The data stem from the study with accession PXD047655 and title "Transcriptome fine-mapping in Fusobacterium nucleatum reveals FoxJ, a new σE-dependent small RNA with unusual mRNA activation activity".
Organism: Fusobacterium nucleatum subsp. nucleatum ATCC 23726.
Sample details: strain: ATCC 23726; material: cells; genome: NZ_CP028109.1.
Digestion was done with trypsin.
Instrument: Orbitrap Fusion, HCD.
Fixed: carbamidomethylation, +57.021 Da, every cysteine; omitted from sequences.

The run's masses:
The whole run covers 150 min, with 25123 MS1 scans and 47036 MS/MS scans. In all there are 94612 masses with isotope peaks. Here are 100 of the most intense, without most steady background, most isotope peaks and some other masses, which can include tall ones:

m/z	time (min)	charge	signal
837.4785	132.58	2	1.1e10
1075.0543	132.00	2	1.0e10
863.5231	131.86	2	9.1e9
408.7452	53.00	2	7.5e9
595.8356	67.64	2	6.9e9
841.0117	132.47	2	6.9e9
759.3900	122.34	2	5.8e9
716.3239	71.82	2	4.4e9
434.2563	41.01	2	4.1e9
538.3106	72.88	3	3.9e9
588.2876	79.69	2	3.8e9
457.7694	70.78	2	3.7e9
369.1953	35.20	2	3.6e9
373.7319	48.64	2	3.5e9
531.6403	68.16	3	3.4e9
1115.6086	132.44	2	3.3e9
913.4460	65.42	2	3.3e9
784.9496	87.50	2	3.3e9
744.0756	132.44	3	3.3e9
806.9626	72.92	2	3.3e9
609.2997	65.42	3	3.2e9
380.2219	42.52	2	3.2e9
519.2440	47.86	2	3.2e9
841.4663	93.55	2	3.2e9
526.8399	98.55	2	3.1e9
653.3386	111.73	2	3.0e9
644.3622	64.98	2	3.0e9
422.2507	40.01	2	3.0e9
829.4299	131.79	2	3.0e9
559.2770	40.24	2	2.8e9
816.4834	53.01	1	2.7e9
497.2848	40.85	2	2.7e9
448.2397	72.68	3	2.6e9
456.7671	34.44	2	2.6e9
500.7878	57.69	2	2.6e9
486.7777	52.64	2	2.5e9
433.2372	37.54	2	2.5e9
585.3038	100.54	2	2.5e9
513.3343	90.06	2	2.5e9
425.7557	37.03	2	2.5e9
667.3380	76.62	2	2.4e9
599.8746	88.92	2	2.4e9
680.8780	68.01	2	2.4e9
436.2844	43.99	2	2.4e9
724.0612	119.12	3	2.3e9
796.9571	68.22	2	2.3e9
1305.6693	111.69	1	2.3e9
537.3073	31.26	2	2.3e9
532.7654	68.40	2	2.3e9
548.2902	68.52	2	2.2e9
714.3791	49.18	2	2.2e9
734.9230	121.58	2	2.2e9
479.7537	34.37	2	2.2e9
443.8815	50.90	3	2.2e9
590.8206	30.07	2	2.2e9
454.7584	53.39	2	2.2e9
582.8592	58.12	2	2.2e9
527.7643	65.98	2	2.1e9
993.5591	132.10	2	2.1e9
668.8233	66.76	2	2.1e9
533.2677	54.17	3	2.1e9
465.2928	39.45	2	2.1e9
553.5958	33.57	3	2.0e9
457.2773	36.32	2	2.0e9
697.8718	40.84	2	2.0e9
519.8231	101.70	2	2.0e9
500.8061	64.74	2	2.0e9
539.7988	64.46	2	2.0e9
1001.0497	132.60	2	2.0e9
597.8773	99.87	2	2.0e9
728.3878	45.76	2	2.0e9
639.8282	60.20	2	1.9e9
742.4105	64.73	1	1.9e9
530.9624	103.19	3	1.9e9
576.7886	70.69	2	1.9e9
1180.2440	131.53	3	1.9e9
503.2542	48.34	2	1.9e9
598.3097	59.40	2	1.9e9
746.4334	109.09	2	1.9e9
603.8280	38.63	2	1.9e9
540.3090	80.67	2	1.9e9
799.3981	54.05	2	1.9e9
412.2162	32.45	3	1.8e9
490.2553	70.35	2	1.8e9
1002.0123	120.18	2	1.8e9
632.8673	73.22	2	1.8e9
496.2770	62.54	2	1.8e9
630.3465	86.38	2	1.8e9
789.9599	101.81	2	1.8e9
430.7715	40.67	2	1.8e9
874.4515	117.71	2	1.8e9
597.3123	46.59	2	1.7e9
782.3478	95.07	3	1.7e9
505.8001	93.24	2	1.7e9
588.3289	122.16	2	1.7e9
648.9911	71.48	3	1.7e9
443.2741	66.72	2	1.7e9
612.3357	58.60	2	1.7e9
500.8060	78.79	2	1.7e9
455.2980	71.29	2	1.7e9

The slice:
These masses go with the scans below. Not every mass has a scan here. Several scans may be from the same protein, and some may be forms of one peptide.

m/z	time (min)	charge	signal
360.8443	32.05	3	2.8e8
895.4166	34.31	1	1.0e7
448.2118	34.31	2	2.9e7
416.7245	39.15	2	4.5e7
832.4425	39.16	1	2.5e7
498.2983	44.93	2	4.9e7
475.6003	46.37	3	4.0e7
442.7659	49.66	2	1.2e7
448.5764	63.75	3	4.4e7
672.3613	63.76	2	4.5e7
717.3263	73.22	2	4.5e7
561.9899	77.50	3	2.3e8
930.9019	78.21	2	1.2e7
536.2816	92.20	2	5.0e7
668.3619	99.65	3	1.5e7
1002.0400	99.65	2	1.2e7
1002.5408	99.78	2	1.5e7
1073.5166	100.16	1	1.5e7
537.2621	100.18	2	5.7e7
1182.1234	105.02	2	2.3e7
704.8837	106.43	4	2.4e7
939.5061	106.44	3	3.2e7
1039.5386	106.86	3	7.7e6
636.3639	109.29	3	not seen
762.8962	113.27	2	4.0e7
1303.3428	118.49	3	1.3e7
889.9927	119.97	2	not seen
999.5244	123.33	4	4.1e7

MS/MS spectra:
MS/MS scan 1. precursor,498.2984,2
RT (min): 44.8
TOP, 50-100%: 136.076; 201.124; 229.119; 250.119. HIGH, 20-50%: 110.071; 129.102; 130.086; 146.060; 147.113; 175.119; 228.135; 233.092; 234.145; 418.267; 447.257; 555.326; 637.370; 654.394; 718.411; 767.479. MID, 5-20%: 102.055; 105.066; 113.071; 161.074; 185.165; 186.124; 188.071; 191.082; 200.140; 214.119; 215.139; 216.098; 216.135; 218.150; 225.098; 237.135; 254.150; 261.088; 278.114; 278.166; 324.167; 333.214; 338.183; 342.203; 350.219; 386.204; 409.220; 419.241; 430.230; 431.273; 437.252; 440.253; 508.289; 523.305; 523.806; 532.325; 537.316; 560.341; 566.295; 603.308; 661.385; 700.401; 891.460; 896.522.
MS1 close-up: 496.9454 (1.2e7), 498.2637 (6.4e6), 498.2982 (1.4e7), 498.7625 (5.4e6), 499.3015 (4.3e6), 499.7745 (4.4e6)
Peak labels: E immonium = 102.055; H immonium = 110.071; y1-H2O = 129.102; y1-NH3 = 130.086; y1 = 147.113; y2-H2O = 200.140; a2 = 201.124; y2 = 218.150; b2 = 229.119; y5^2 = 278.166; internal VHS = 324.167; internal HSL = 338.183; b3 = 342.203; internal IVH = 350.219; internal HSLA = 409.220; y4 = 418.267; internal IVHS = 437.252; y8-NH3^2 = 440.253; y5-H2O = 537.316; y5 = 555.326; y6-NH3 = 637.370; y6 = 654.394; y7 = 767.479; y8 = 896.522
Candidates:
#1 VEIVHSLAK (0.99)
Protein: Aspartate--ammonia ligase (asnA, P58824)
Probable second peptide in the scan: NYGTINVSK (2+, m/z 498.26): y2 = 234.145; b2 = 278.114; y3 = 333.214; y4 = 447.257; y5 = 560.341; y6 = 661.385; y7 = 718.411

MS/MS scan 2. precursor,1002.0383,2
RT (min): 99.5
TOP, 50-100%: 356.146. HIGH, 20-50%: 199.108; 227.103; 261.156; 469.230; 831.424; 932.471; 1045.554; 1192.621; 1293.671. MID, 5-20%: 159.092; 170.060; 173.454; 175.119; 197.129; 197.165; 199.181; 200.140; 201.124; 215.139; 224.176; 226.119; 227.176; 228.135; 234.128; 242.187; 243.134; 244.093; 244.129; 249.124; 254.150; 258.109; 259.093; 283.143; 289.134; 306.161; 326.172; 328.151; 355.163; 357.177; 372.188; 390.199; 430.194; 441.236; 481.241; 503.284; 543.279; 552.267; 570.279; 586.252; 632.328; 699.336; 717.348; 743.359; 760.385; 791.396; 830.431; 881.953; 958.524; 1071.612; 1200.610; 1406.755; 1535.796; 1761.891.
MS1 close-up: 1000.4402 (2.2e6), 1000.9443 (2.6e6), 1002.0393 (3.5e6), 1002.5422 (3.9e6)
Peak labels: b2-H2O = 224.176; b2 = 242.187; y2-NH3 = 244.129; y2 = 261.156; internal PEE = 356.146; internal LEN = 357.177; y3-H2O = 372.188; y3 = 390.199; internal TAQE = 430.194; internal LPEE = 469.230; y4 = 503.284; internal PEEIT = 570.279; y5 = 632.328; internal PEEITF = 717.348; y6-NH3 = 743.359; y6 = 760.385; y7 = 831.424; y8 = 932.471; b8 = 958.524; y9 = 1045.554; b9 = 1071.612; y10 = 1192.621; y11 = 1293.671; y12 = 1406.755; y13 = 1535.796; y15 = 1761.891
Candidates:
#1 KLPEEITFITAQELENK (0.99)
Protein: Aspartate--ammonia ligase (asnA, P58824)

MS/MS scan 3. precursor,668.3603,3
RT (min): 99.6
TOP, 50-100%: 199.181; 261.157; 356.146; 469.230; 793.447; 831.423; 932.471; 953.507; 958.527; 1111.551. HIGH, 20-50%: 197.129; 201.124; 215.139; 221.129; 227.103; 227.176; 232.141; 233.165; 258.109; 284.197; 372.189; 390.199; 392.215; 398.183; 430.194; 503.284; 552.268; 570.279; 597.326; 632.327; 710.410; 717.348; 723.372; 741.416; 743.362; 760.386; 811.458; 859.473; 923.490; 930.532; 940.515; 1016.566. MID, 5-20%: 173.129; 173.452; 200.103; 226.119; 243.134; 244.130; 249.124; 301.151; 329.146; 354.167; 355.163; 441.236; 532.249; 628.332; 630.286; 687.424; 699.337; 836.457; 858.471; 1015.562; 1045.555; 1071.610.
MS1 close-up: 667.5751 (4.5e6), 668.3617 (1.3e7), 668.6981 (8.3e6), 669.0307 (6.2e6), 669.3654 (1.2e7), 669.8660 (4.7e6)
Same neutral mass as scan 2, at another charge and at about the same time. The peaks in common include scan 2's y2, y3, y4, y5, y6, y7, y8 and y9.
Peak labels: y2-NH3 = 244.130; y2 = 261.157; internal TAQ = 301.151; internal AQE = 329.146; internal PEE = 356.146; y3-H2O = 372.189; y3 = 390.199; internal TAQE = 430.194; internal LPEE = 469.230; y4 = 503.284; internal PEEIT = 570.279; b5 = 597.326; y5 = 632.327; b6 = 710.410; internal PEEITF = 717.348; y6-NH3 = 743.362; y6 = 760.386; b7-H2O = 793.447; b7 = 811.458; y7 = 831.423; a8 = 930.532; y8 = 932.471; b8-H2O = 940.515; b8 = 958.527; y9 = 1045.555; b9 = 1071.610
Candidates:
#1 KLPEEITFITAQELENK (0.99)
Protein: Aspartate--ammonia ligase (asnA, P58824)

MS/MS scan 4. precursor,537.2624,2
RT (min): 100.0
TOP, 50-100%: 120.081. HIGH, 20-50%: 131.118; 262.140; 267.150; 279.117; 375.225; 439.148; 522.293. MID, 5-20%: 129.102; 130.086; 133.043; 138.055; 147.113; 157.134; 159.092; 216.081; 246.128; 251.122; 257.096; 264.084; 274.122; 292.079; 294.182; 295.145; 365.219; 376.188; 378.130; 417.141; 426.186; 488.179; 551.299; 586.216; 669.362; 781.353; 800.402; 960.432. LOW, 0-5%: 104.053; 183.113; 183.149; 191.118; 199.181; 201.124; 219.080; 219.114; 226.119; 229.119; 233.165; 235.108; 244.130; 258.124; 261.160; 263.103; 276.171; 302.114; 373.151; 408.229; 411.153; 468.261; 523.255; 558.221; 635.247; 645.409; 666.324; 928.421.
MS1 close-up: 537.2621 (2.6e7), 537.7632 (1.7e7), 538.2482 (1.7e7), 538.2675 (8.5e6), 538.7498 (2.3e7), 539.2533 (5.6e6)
Peak labels: M immonium = 104.053; F immonium = 120.081; y1-H2O = 129.102; y1-NH3 = 130.086; C(cam) immonium = 133.043; y1 = 147.113; internal LD-CO = 201.124; internal LD = 229.119; internal FL-CO = 233.165; y2-H2O = 244.130; a2 = 246.128; internal MF-CO = 251.122; internal FL = 261.160; y2 = 262.140; internal CM-CO = 264.084; b2 = 274.122; internal MF = 279.117; internal CM = 292.079; y3 = 375.225; internal FLD = 376.188; internal FFL = 408.229; internal MFF = 426.186; internal CMF = 439.148; y4 = 522.293; internal FFLD = 523.255; internal CMFF = 586.216; y5 = 669.362; y6 = 800.402; y7 = 960.432
Candidates:
#1 ICMFFLDK (0.99)
Protein: Aspartate--ammonia ligase (asnA, P58824)
Probable second peptide in the scan: FFDDWAFK (2+, m/z 538.25): y2 = 294.182; b2 = 295.145; y3 = 365.219; y4 = 551.299; y5 = 666.324; y6 = 781.353; y7 = 928.421

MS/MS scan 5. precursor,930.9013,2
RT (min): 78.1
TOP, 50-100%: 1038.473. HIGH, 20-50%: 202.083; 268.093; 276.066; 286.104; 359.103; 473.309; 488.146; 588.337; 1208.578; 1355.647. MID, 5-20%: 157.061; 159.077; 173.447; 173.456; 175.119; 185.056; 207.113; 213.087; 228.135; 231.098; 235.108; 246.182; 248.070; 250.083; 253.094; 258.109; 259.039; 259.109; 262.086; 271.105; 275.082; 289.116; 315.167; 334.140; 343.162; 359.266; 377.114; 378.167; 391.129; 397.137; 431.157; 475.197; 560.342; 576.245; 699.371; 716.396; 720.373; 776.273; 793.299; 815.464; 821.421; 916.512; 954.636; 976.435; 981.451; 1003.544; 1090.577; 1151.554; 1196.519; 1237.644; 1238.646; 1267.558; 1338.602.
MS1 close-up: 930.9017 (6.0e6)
Peak labels: no assignments
Candidates: no reliable match

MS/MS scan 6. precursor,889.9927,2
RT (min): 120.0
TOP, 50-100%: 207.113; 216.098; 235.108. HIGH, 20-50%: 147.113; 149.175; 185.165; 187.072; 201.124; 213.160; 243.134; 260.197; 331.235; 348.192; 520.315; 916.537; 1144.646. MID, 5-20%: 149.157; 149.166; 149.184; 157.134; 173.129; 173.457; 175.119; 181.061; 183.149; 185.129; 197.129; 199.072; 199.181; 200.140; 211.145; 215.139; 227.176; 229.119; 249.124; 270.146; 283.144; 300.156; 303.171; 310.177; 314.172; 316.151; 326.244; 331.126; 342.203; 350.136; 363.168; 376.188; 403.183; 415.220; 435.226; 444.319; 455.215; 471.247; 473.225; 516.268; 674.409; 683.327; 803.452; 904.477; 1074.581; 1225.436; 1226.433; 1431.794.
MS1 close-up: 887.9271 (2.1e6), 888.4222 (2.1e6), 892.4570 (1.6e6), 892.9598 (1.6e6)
Peak labels: y1 = 147.113; a2 = 207.113; b2 = 235.108; y2 = 260.197; internal EIA = 314.172; internal SLD = 316.151; y3 = 331.235; internal LDI = 342.203; b3 = 348.192; internal SSLD = 403.183; internal TEIA = 415.220; b4 = 435.226; y4 = 444.319; internal DILE = 471.247; internal LETE = 473.225; y6 = 674.409; y7 = 803.452; y8 = 916.537; y10 = 1144.646; y13 = 1431.794
Candidates:
#1 AYISSLDILETEIAIK (0.99)
Protein: Aspartate--ammonia ligase (asnA, P58824)

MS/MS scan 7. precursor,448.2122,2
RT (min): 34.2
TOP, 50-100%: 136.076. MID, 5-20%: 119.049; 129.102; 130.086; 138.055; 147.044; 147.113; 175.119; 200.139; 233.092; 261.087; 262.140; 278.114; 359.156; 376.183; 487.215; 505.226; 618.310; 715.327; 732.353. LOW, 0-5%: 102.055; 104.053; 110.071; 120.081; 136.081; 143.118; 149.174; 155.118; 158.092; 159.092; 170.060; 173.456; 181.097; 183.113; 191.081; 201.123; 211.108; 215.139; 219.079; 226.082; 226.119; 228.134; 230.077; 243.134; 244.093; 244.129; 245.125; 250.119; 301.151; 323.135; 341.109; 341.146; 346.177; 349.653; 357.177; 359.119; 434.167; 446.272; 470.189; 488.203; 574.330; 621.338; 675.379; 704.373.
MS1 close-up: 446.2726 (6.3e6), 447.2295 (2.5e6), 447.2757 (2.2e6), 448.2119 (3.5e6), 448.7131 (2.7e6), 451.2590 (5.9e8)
Peak labels: E immonium = 102.055; y1-H2O = 129.102; y1-NH3 = 130.086; Y immonium = 136.076; y1 = 147.113; internal NI-CO = 200.139; internal IE-CO = 215.139; internal EN-H2O = 226.082; internal NI = 228.134; internal ND = 230.077; internal IE = 243.134; internal EN = 244.093; y2-H2O = 244.129; a2 = 250.119; b2-NH3 = 261.087; y2 = 262.140; b2 = 278.114; internal END-H2O = 341.109; internal NIE = 357.177; internal END = 359.119; y3-NH3 = 359.156; y3 = 376.183; y4-H2O = 487.215; y4-NH3 = 488.203; y4 = 505.226; y5 = 618.310; y6-NH3 = 715.327; y6 = 732.353
Candidates:
#1 YNIENDK (0.99)
Protein: Aspartate--ammonia ligase (asnA, P58824)

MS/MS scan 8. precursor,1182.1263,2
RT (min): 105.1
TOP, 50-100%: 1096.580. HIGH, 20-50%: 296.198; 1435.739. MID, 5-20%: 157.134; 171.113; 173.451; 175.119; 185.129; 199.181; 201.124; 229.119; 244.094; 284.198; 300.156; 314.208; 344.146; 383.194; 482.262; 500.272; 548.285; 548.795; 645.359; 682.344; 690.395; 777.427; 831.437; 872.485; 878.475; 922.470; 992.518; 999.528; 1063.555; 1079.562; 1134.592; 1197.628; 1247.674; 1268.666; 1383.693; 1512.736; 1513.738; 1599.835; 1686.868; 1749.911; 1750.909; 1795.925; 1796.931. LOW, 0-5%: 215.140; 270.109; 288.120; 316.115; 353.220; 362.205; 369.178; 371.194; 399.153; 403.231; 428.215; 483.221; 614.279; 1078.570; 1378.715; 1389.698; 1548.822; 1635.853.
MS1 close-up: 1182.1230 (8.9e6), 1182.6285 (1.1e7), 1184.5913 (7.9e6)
Peak labels: b2 = 201.124; b3-H2O = 296.198; b3 = 314.208; b8 = 872.485; y9-NH3 = 1078.570; b11 = 1197.628; b12 = 1268.666; y12 = 1378.715; y14 = 1548.822
Candidates:
#1 TVLIAWMGIPDANYTNNKTIK (0.70)
Protein: Sucrose-6-phosphate hydrolase (DNF10_01540, A0A323U053), if the peptide is right

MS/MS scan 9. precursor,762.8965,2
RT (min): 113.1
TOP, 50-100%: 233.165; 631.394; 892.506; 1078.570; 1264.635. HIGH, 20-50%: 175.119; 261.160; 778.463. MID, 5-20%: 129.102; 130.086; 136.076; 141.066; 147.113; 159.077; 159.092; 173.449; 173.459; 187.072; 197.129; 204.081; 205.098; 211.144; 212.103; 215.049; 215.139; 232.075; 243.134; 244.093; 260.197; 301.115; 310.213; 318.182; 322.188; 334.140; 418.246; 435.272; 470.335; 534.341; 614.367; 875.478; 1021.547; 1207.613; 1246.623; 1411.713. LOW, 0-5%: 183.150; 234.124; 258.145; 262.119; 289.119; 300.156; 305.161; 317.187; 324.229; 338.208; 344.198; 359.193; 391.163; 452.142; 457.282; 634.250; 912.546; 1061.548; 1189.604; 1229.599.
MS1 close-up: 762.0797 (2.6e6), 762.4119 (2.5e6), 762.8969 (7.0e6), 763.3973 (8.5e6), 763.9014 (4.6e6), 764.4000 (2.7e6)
Peak labels: internal GE-CO = 159.077; y1 = 175.119; internal GE = 187.072; internal PV = 197.129; internal FG = 205.098; a2 = 233.165; internal NF-CO = 234.124; internal EN = 244.093; b2 = 261.160; internal NF = 262.119; internal GEN = 301.115; y2-NH3 = 305.161; internal PVL = 310.213; b3 = 318.182; y2 = 322.188; internal FGE = 334.140; internal FPV = 344.198; internal ENF = 391.163; y3-NH3 = 418.246; y3 = 435.272; internal FPVL = 457.282; y4 = 534.341; y5-NH3 = 614.367; y5 = 631.394; y6 = 778.463; y7-NH3 = 875.478; y7 = 892.506; y8 = 1021.547; y9-NH3 = 1061.548; y9 = 1078.570; y10-H2O = 1189.604; y10 = 1207.613; y11-H2O = 1246.623; y11 = 1264.635; y12 = 1411.713
Candidates:
#1 LFGEGENFPVLFR (0.99)
Protein: Efflux ABC transporter, permease protein (HMPREF0397_1341, D5RDQ6)

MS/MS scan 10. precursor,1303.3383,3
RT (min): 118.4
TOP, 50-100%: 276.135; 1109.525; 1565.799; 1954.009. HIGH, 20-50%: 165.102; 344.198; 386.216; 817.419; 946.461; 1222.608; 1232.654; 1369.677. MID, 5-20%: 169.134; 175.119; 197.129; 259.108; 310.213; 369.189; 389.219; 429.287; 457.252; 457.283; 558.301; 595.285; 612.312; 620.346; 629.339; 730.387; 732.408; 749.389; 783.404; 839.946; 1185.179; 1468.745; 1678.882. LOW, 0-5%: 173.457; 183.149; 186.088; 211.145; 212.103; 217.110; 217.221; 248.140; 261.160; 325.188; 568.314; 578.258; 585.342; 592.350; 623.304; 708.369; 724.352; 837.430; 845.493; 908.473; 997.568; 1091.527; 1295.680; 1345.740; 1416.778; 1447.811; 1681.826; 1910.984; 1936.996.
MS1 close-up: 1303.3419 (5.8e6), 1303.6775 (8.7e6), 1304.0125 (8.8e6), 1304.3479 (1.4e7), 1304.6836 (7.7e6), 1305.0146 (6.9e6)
Peak labels: no assignments
Candidates: no reliable match

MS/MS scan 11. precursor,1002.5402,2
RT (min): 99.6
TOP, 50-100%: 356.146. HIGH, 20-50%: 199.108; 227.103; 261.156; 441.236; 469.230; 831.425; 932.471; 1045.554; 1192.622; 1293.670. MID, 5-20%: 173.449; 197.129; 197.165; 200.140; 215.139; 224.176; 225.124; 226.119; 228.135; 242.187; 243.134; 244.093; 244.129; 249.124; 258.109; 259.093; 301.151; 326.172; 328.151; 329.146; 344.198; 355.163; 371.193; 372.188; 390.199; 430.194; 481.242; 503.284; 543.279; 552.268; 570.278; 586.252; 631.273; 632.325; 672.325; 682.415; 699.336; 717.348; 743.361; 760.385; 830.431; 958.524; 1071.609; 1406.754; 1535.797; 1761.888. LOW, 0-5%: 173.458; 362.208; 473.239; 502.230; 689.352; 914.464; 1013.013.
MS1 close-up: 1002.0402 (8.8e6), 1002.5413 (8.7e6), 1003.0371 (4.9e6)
Peak labels: b2-H2O = 224.176; b2 = 242.187; y2-NH3 = 244.129; y2 = 261.156; internal TAQ = 301.151; internal AQE = 329.146; internal ITF-H2O = 344.198; internal PEE = 356.146; internal ITF = 362.208; internal QEL = 371.193; y3-H2O = 372.188; y3 = 390.199; internal TAQE = 430.194; internal LPEE = 469.230; y4 = 503.284; internal PEEIT = 570.278; y5 = 632.325; internal PEEITF = 717.348; y6-NH3 = 743.361; y6 = 760.385; y7 = 831.425; y8-H2O = 914.464; y8 = 932.471; b8 = 958.524; y9 = 1045.554; b9 = 1071.609; y10 = 1192.622; y11 = 1293.670; y12 = 1406.754; y13 = 1535.797; y15 = 1761.888
Candidates:
#1 KLPEEITFITAQELENK picked at isotope +1 (0.99)
Protein: Aspartate--ammonia ligase (asnA, P58824)

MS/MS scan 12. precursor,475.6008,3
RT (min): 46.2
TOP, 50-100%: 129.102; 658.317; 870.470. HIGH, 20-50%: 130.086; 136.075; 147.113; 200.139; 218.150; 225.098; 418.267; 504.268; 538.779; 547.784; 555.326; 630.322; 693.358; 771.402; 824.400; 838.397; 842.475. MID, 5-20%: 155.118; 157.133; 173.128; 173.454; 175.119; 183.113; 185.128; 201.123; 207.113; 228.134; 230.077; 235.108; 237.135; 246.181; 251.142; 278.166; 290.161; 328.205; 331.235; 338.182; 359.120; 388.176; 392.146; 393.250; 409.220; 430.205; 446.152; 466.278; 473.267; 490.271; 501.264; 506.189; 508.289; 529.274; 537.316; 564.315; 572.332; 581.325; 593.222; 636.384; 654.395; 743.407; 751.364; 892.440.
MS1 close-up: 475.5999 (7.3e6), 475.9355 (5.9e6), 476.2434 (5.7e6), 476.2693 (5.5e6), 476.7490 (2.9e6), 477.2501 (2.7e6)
Compared with scan 1, the neutral mass is about 429.20 Da heavier. Recurring here: scan 1's y1, y2, y4, y5, y5^2 and y6. Shifted by that mass: that scan's b2 to 658.317 (b6 here), b3 to 771.402 (b7 here).
Peak labels: y1-H2O = 129.102; y1-NH3 = 130.086; y1 = 147.113; internal LA-CO = 157.133; internal LA = 185.128; y2-H2O = 200.139; y2-NH3 = 201.123; y2 = 218.150; internal HS = 225.098; internal VH = 237.135; y5^2 = 278.166; y3 = 331.235; internal HSL = 338.182; internal HSLA = 409.220; y4 = 418.267; b4 = 430.205; b9^2 = 504.268; b5 = 529.274; y5-H2O = 537.316; b10-H2O^2 = 538.779; b10^2 = 547.784; y5 = 555.326; a6 = 630.322; y6-H2O = 636.384; y6 = 654.395; b6 = 658.317; a7 = 743.407; b7 = 771.402; a8 = 842.475; b8 = 870.470
Candidates:
#1 SGERVEIVHSLAK (0.99)
Protein: Aspartate--ammonia ligase (asnA, P58824)

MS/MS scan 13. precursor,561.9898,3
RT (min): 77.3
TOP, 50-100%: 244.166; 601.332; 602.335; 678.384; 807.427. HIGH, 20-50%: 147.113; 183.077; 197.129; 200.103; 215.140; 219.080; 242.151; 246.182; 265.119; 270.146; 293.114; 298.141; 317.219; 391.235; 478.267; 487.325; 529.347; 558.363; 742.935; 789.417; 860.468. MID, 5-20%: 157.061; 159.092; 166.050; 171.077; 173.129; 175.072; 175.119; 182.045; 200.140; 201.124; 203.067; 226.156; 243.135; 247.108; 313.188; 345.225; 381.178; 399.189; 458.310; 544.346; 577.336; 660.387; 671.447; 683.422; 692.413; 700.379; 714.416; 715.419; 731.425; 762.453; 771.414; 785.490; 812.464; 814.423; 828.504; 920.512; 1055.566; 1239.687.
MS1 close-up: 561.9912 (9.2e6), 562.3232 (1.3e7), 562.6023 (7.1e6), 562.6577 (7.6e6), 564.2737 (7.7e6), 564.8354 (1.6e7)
Peak labels: no assignments
Candidates: not identified

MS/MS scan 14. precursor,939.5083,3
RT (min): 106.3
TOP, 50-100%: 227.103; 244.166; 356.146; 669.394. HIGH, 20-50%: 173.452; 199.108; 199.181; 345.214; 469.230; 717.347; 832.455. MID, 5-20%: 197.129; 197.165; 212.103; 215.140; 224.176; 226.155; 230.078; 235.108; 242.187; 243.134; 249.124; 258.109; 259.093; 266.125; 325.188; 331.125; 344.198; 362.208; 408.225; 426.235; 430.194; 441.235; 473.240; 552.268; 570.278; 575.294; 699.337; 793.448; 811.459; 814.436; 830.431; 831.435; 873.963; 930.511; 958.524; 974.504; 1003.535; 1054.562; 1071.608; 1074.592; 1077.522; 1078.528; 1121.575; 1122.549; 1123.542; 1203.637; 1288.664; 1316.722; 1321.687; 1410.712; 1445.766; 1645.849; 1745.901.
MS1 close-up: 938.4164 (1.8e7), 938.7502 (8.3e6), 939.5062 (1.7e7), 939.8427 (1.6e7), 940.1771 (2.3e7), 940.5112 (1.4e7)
Relative to scan 2, this peptide measures about 813.44 Da heavier. Recurring here: that scan's b2, b8 and b9. Moved by the same mass: that scan's y2 to 1074.592 (y9 here), y3 to 1203.637 (y10 here), y4 to 1316.722 (y11 here), y5 to 1445.766 (y12 here), y8 to 1745.901 (y15 here).
Peak labels: b2-H2O = 224.176; y2-H2O = 226.155; b2 = 242.187; y2 = 244.166; internal PNL = 325.188; internal ITF-H2O = 344.198; y3 = 345.214; internal PEE = 356.146; internal ITF = 362.208; internal PNLT = 426.235; internal TAQE = 430.194; internal LPEE = 469.230; internal PEEIT = 570.278; y6 = 669.394; internal PEEITF = 717.347; b7-H2O = 793.448; b7 = 811.459; y7 = 832.455; b8 = 958.524; y17^2 = 1003.535; b9 = 1071.608; y9 = 1074.592; y10 = 1203.637; y11 = 1316.722; y12 = 1445.766; y15 = 1745.901
Candidates:
#1 KLPEEITFITAQELENKYPNLTPK (0.99)
Protein: Aspartate--ammonia ligase (asnA, P58824)

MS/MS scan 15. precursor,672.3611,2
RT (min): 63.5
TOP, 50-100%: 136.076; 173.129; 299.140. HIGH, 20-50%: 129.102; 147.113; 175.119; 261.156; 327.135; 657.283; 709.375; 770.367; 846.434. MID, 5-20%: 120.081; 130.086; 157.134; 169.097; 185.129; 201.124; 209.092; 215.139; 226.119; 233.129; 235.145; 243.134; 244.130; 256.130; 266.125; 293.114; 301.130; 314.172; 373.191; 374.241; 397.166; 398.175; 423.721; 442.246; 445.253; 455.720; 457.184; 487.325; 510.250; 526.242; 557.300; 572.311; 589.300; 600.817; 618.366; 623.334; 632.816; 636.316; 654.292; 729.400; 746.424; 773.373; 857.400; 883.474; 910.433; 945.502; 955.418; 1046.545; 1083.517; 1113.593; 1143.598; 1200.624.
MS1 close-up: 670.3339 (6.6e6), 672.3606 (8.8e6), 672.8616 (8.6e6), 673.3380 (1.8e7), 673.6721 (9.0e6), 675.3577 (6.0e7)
Peak labels: y1-H2O = 129.102; y1-NH3 = 130.086; Y immonium = 136.076; y1 = 147.113; a2 = 173.129; b2 = 201.124; y2-NH3 = 244.130; y2 = 261.156; internal QMI = 373.191; y3 = 374.241; internal HQM = 397.166; y7^2 = 442.246; y4 = 487.325; internal HQMI = 510.250; internal PYHQ = 526.242; y5 = 618.366; internal PYHQM = 657.283; y6-NH3 = 729.400; y6 = 746.424; internal PYHQMI = 770.367; b7 = 857.400; y8 = 1046.545; y9 = 1143.598
Candidates:
#1 SLPYHQMILNK (0.99)
Protein: Aspartate--ammonia ligase (asnA, P58824)

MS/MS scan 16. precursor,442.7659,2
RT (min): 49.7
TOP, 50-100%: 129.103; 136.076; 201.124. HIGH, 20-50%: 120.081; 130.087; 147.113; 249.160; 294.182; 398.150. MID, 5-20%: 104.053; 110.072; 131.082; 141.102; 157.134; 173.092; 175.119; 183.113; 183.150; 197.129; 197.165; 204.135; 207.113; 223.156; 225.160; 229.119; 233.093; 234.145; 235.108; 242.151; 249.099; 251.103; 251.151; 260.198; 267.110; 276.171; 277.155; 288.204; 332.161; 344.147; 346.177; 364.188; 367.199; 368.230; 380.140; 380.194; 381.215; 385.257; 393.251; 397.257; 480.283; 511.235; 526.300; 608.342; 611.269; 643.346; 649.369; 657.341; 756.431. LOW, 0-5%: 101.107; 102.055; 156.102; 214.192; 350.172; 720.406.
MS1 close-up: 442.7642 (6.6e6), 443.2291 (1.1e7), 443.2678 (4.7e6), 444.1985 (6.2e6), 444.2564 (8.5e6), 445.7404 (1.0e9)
Peak labels: a1 = 101.107; F immonium = 120.081; y1-H2O = 129.103; y1-NH3 = 130.087; Y immonium = 136.076; y1 = 147.113; a2 = 214.192; b2-NH3 = 225.160; y2-H2O = 276.171; y2-NH3 = 277.155; y2 = 294.182; internal YSV-H2O = 332.161; internal IYS-H2O = 346.177; internal YSV = 350.172; internal IYS = 364.188; y3 = 393.251; y4 = 480.283; y5 = 643.346; b6-H2O = 720.406; y6 = 756.431
Candidates:
#1 KIYSVFK (0.99)
Protein: Aspartate--ammonia ligase (asnA, P58824)

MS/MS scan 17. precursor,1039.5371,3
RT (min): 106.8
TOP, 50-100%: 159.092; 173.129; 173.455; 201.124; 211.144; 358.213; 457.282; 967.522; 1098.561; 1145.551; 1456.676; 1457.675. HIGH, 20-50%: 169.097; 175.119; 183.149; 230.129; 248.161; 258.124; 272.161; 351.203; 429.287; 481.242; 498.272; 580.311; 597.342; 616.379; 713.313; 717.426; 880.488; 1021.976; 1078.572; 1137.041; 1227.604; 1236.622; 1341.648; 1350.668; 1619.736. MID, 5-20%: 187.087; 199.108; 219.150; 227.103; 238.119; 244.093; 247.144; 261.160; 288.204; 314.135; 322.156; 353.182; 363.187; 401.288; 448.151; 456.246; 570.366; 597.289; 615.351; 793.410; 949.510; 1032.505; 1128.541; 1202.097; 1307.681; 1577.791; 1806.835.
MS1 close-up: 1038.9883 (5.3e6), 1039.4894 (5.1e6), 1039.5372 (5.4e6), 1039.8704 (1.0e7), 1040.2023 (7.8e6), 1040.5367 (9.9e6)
Peak labels: b2-H2O = 169.097; y2 = 248.161; internal PES = 314.135; internal PLF = 358.213; y3 = 363.187; internal PLFV = 457.282; internal PLFVI = 570.366; y5 = 597.289; b6-H2O = 597.342; b6 = 615.351; y7 = 793.410; y8 = 949.510; y19^2 = 1032.505; y21-NH3^2 = 1137.041; y21^2 = 1145.551; y22^2 = 1202.097; y11 = 1236.622; y12 = 1350.668; y14 = 1577.791
Candidates:
#1 VSAPLFVIPESGLNDNLNGTERPVSFDTK (0.99)
Protein: Aspartate--ammonia ligase (asnA, P58824)
Probable second peptide in the scan: TVAWYDNEMSYTSQLIR (2+, m/z 1038.99): y1 = 175.119; b2 = 201.124; b3 = 272.161; y2 = 288.204; y3 = 401.288; y5 = 616.379; y6 = 717.426; y7 = 880.488; y8 = 967.522; y9 = 1098.561; y10 = 1227.604; y11 = 1341.648; y12 = 1456.676; y13 = 1619.736

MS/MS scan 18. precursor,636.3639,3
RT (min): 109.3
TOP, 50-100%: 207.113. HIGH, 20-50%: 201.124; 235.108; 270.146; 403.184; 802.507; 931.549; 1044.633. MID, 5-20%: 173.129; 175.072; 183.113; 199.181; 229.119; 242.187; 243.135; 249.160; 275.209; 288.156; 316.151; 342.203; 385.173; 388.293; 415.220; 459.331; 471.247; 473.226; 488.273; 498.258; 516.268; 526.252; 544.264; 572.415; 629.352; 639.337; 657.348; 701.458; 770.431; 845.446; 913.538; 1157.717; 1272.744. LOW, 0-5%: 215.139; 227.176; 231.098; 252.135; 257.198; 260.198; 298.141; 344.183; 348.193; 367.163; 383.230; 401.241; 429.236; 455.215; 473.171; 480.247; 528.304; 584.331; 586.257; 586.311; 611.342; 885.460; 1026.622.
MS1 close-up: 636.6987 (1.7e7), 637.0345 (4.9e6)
Relative to scan 6, the neutral mass is about 128.10 Da heavier. Shared peaks include scan 6's b2 and b3. Shifted by that mass: that scan's y1 to 275.209 (y2 here), y2 to 388.293 (y3 here), y3 to 459.331 (y4 here), y4 to 572.415 (y5 here), y6 to 802.507 (y7 here).
Peak labels: internal IS-CO = 173.129; internal SS = 175.072; internal IS-H2O = 183.113; internal IL-CO = 199.181; internal IS = 201.124; a2 = 207.113; internal LE-CO = 215.139; internal IL = 227.176; internal LD = 229.119; internal ET = 231.098; b2 = 235.108; internal IK = 242.187; internal LE = 243.135; y2-H2O = 257.198; internal ISS-H2O = 270.146; y2 = 275.209; internal ISS = 288.156; internal SLD-H2O = 298.141; internal SLD = 316.151; internal LDI = 342.203; internal LET = 344.183; b3 = 348.193; y3 = 388.293; internal ISSL = 401.241; internal SSLD = 403.184; internal TEIA = 415.220; internal SLDI = 429.236; y4 = 459.331; internal DILE = 471.247; internal LETE = 473.226; y5 = 572.415; y6 = 701.458; y7 = 802.507; b8-H2O = 845.446; y8-H2O = 913.538; y8 = 931.549; y9-H2O = 1026.622; y9 = 1044.633; y10 = 1157.717; y11 = 1272.744
Candidates:
#1 AYISSLDILETEIAIKK (0.99)
Protein: Aspartate--ammonia ligase (asnA, P58824)

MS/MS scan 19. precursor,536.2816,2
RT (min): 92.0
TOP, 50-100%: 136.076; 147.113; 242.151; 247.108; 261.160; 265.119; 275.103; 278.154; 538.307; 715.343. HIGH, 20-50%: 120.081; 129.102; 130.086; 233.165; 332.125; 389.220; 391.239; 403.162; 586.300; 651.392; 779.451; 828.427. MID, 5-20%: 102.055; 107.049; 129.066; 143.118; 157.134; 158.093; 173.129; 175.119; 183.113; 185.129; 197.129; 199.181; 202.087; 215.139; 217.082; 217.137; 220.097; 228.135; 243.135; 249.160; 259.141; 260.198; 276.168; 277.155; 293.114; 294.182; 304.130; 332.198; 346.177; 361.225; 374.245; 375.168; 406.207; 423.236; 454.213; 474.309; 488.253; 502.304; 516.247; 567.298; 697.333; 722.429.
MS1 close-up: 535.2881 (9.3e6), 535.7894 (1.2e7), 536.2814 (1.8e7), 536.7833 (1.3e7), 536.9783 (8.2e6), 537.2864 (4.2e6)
Peak labels: a1 = 102.055; F immonium = 120.081; y1-H2O = 129.102; y1-NH3 = 130.086; Y immonium = 136.076; y1 = 147.113; internal AI-CO = 157.134; internal AI = 185.129; internal IF-CO = 233.165; internal IF = 261.160; a2 = 265.119; b2-H2O = 275.103; y2 = 278.154; b2 = 293.114; b3-H2O = 332.125; internal AIF = 332.198; internal IFL = 374.245; internal GAIF = 389.220; y3 = 391.239; b4-H2O = 403.162; b5-H2O = 516.247; y4 = 538.307; y5 = 651.392; y6 = 722.429; y7 = 779.451
Candidates:
#1 EYGAIFLMK (0.99)
Protein: Aspartate--ammonia ligase (asnA, P58824)
Probable second peptide in the scan: AGIIEYFTR (2+, m/z 535.29): b2 = 129.066; y1 = 175.119; b3 = 242.151; y2 = 276.168; y3 = 423.236; y4 = 586.300; y5 = 715.343; y6 = 828.427

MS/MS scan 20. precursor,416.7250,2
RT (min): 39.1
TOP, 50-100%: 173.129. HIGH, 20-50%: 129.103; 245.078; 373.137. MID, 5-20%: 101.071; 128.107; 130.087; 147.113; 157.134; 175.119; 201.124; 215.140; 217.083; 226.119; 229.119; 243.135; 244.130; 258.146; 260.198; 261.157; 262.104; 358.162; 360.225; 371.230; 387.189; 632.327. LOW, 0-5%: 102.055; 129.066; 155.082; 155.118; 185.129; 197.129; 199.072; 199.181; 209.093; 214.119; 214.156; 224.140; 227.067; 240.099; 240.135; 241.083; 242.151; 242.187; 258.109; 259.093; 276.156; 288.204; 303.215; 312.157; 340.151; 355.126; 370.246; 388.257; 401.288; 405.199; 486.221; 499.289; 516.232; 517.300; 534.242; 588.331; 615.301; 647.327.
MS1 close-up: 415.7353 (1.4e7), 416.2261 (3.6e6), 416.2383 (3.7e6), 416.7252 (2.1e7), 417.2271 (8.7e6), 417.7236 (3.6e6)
Peak labels: Q immonium = 101.071; E immonium = 102.055; y1-H2O = 129.103; y1-NH3 = 130.087; y1 = 147.113; a2 = 173.129; b2 = 201.124; y2-H2O = 242.187; y2 = 260.198; internal LDE-H2O = 340.151; internal DEQ-H2O = 355.126; internal LDE = 358.162; y3-H2O = 370.246; y3-NH3 = 371.230; internal DEQ = 373.137; y3 = 388.257; internal LDEQ = 486.221; y4-H2O = 499.289; y4 = 517.300; y5-NH3 = 615.301; y5 = 632.327
Candidates:
#1 SLDEQLK (0.98)
Protein: Aspartate--ammonia ligase (asnA, P58824)

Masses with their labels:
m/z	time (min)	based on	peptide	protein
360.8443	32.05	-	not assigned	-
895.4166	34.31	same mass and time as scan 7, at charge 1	YNIENDK	asnA
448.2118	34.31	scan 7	YNIENDK	asnA
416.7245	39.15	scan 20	SLDEQLK	asnA
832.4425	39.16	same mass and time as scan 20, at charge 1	SLDEQLK	asnA
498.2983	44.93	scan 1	VEIVHSLAK	asnA
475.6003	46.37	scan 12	SGERVEIVHSLAK	asnA
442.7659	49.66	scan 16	KIYSVFK	asnA
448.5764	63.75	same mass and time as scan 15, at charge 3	SLPYHQMILNK	asnA
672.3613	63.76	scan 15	SLPYHQMILNK	asnA
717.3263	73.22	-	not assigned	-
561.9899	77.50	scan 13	not assigned	-
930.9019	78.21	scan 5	not assigned	-
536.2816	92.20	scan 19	EYGAIFLMK	asnA
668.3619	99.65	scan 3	KLPEEITFITAQELENK	asnA
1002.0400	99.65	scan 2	KLPEEITFITAQELENK	asnA
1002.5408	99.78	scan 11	KLPEEITFITAQELENK picked at isotope +1	asnA
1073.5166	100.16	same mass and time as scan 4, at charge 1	ICMFFLDK	asnA
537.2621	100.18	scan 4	ICMFFLDK	asnA
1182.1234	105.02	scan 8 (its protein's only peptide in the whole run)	TVLIAWMGIPDANYTNNKTIK (uncertain)	Sucrose-6-phosphate hydrolase (A0A323U053), if the peptide is right (rests on one peptide)
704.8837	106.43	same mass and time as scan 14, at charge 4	KLPEEITFITAQELENKYPNLTPK	asnA
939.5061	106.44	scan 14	KLPEEITFITAQELENKYPNLTPK	asnA
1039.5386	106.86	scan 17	VSAPLFVIPESGLNDNLNGTERPVSFDTK	asnA
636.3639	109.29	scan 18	AYISSLDILETEIAIKK	asnA
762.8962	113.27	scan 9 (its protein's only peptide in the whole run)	LFGEGENFPVLFR	Efflux ABC transporter, permease protein (D5RDQ6) (rests on one peptide)
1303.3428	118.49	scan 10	not assigned	-
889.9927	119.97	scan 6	AYISSLDILETEIAIK	asnA
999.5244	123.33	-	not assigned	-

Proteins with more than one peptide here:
- Scans 1, 2, 3, 4, 6, 7, 11, 12, 14, 15, 16, 17, 18, 19 and 20: 13 peptides of Aspartate--ammonia ligase (asnA, P58824). These scans cover residues 2-18, 36-77, 86-92, 140-146, 162-185, 194-202, 253-259, 268-278 and 293-300 of its 327 residues.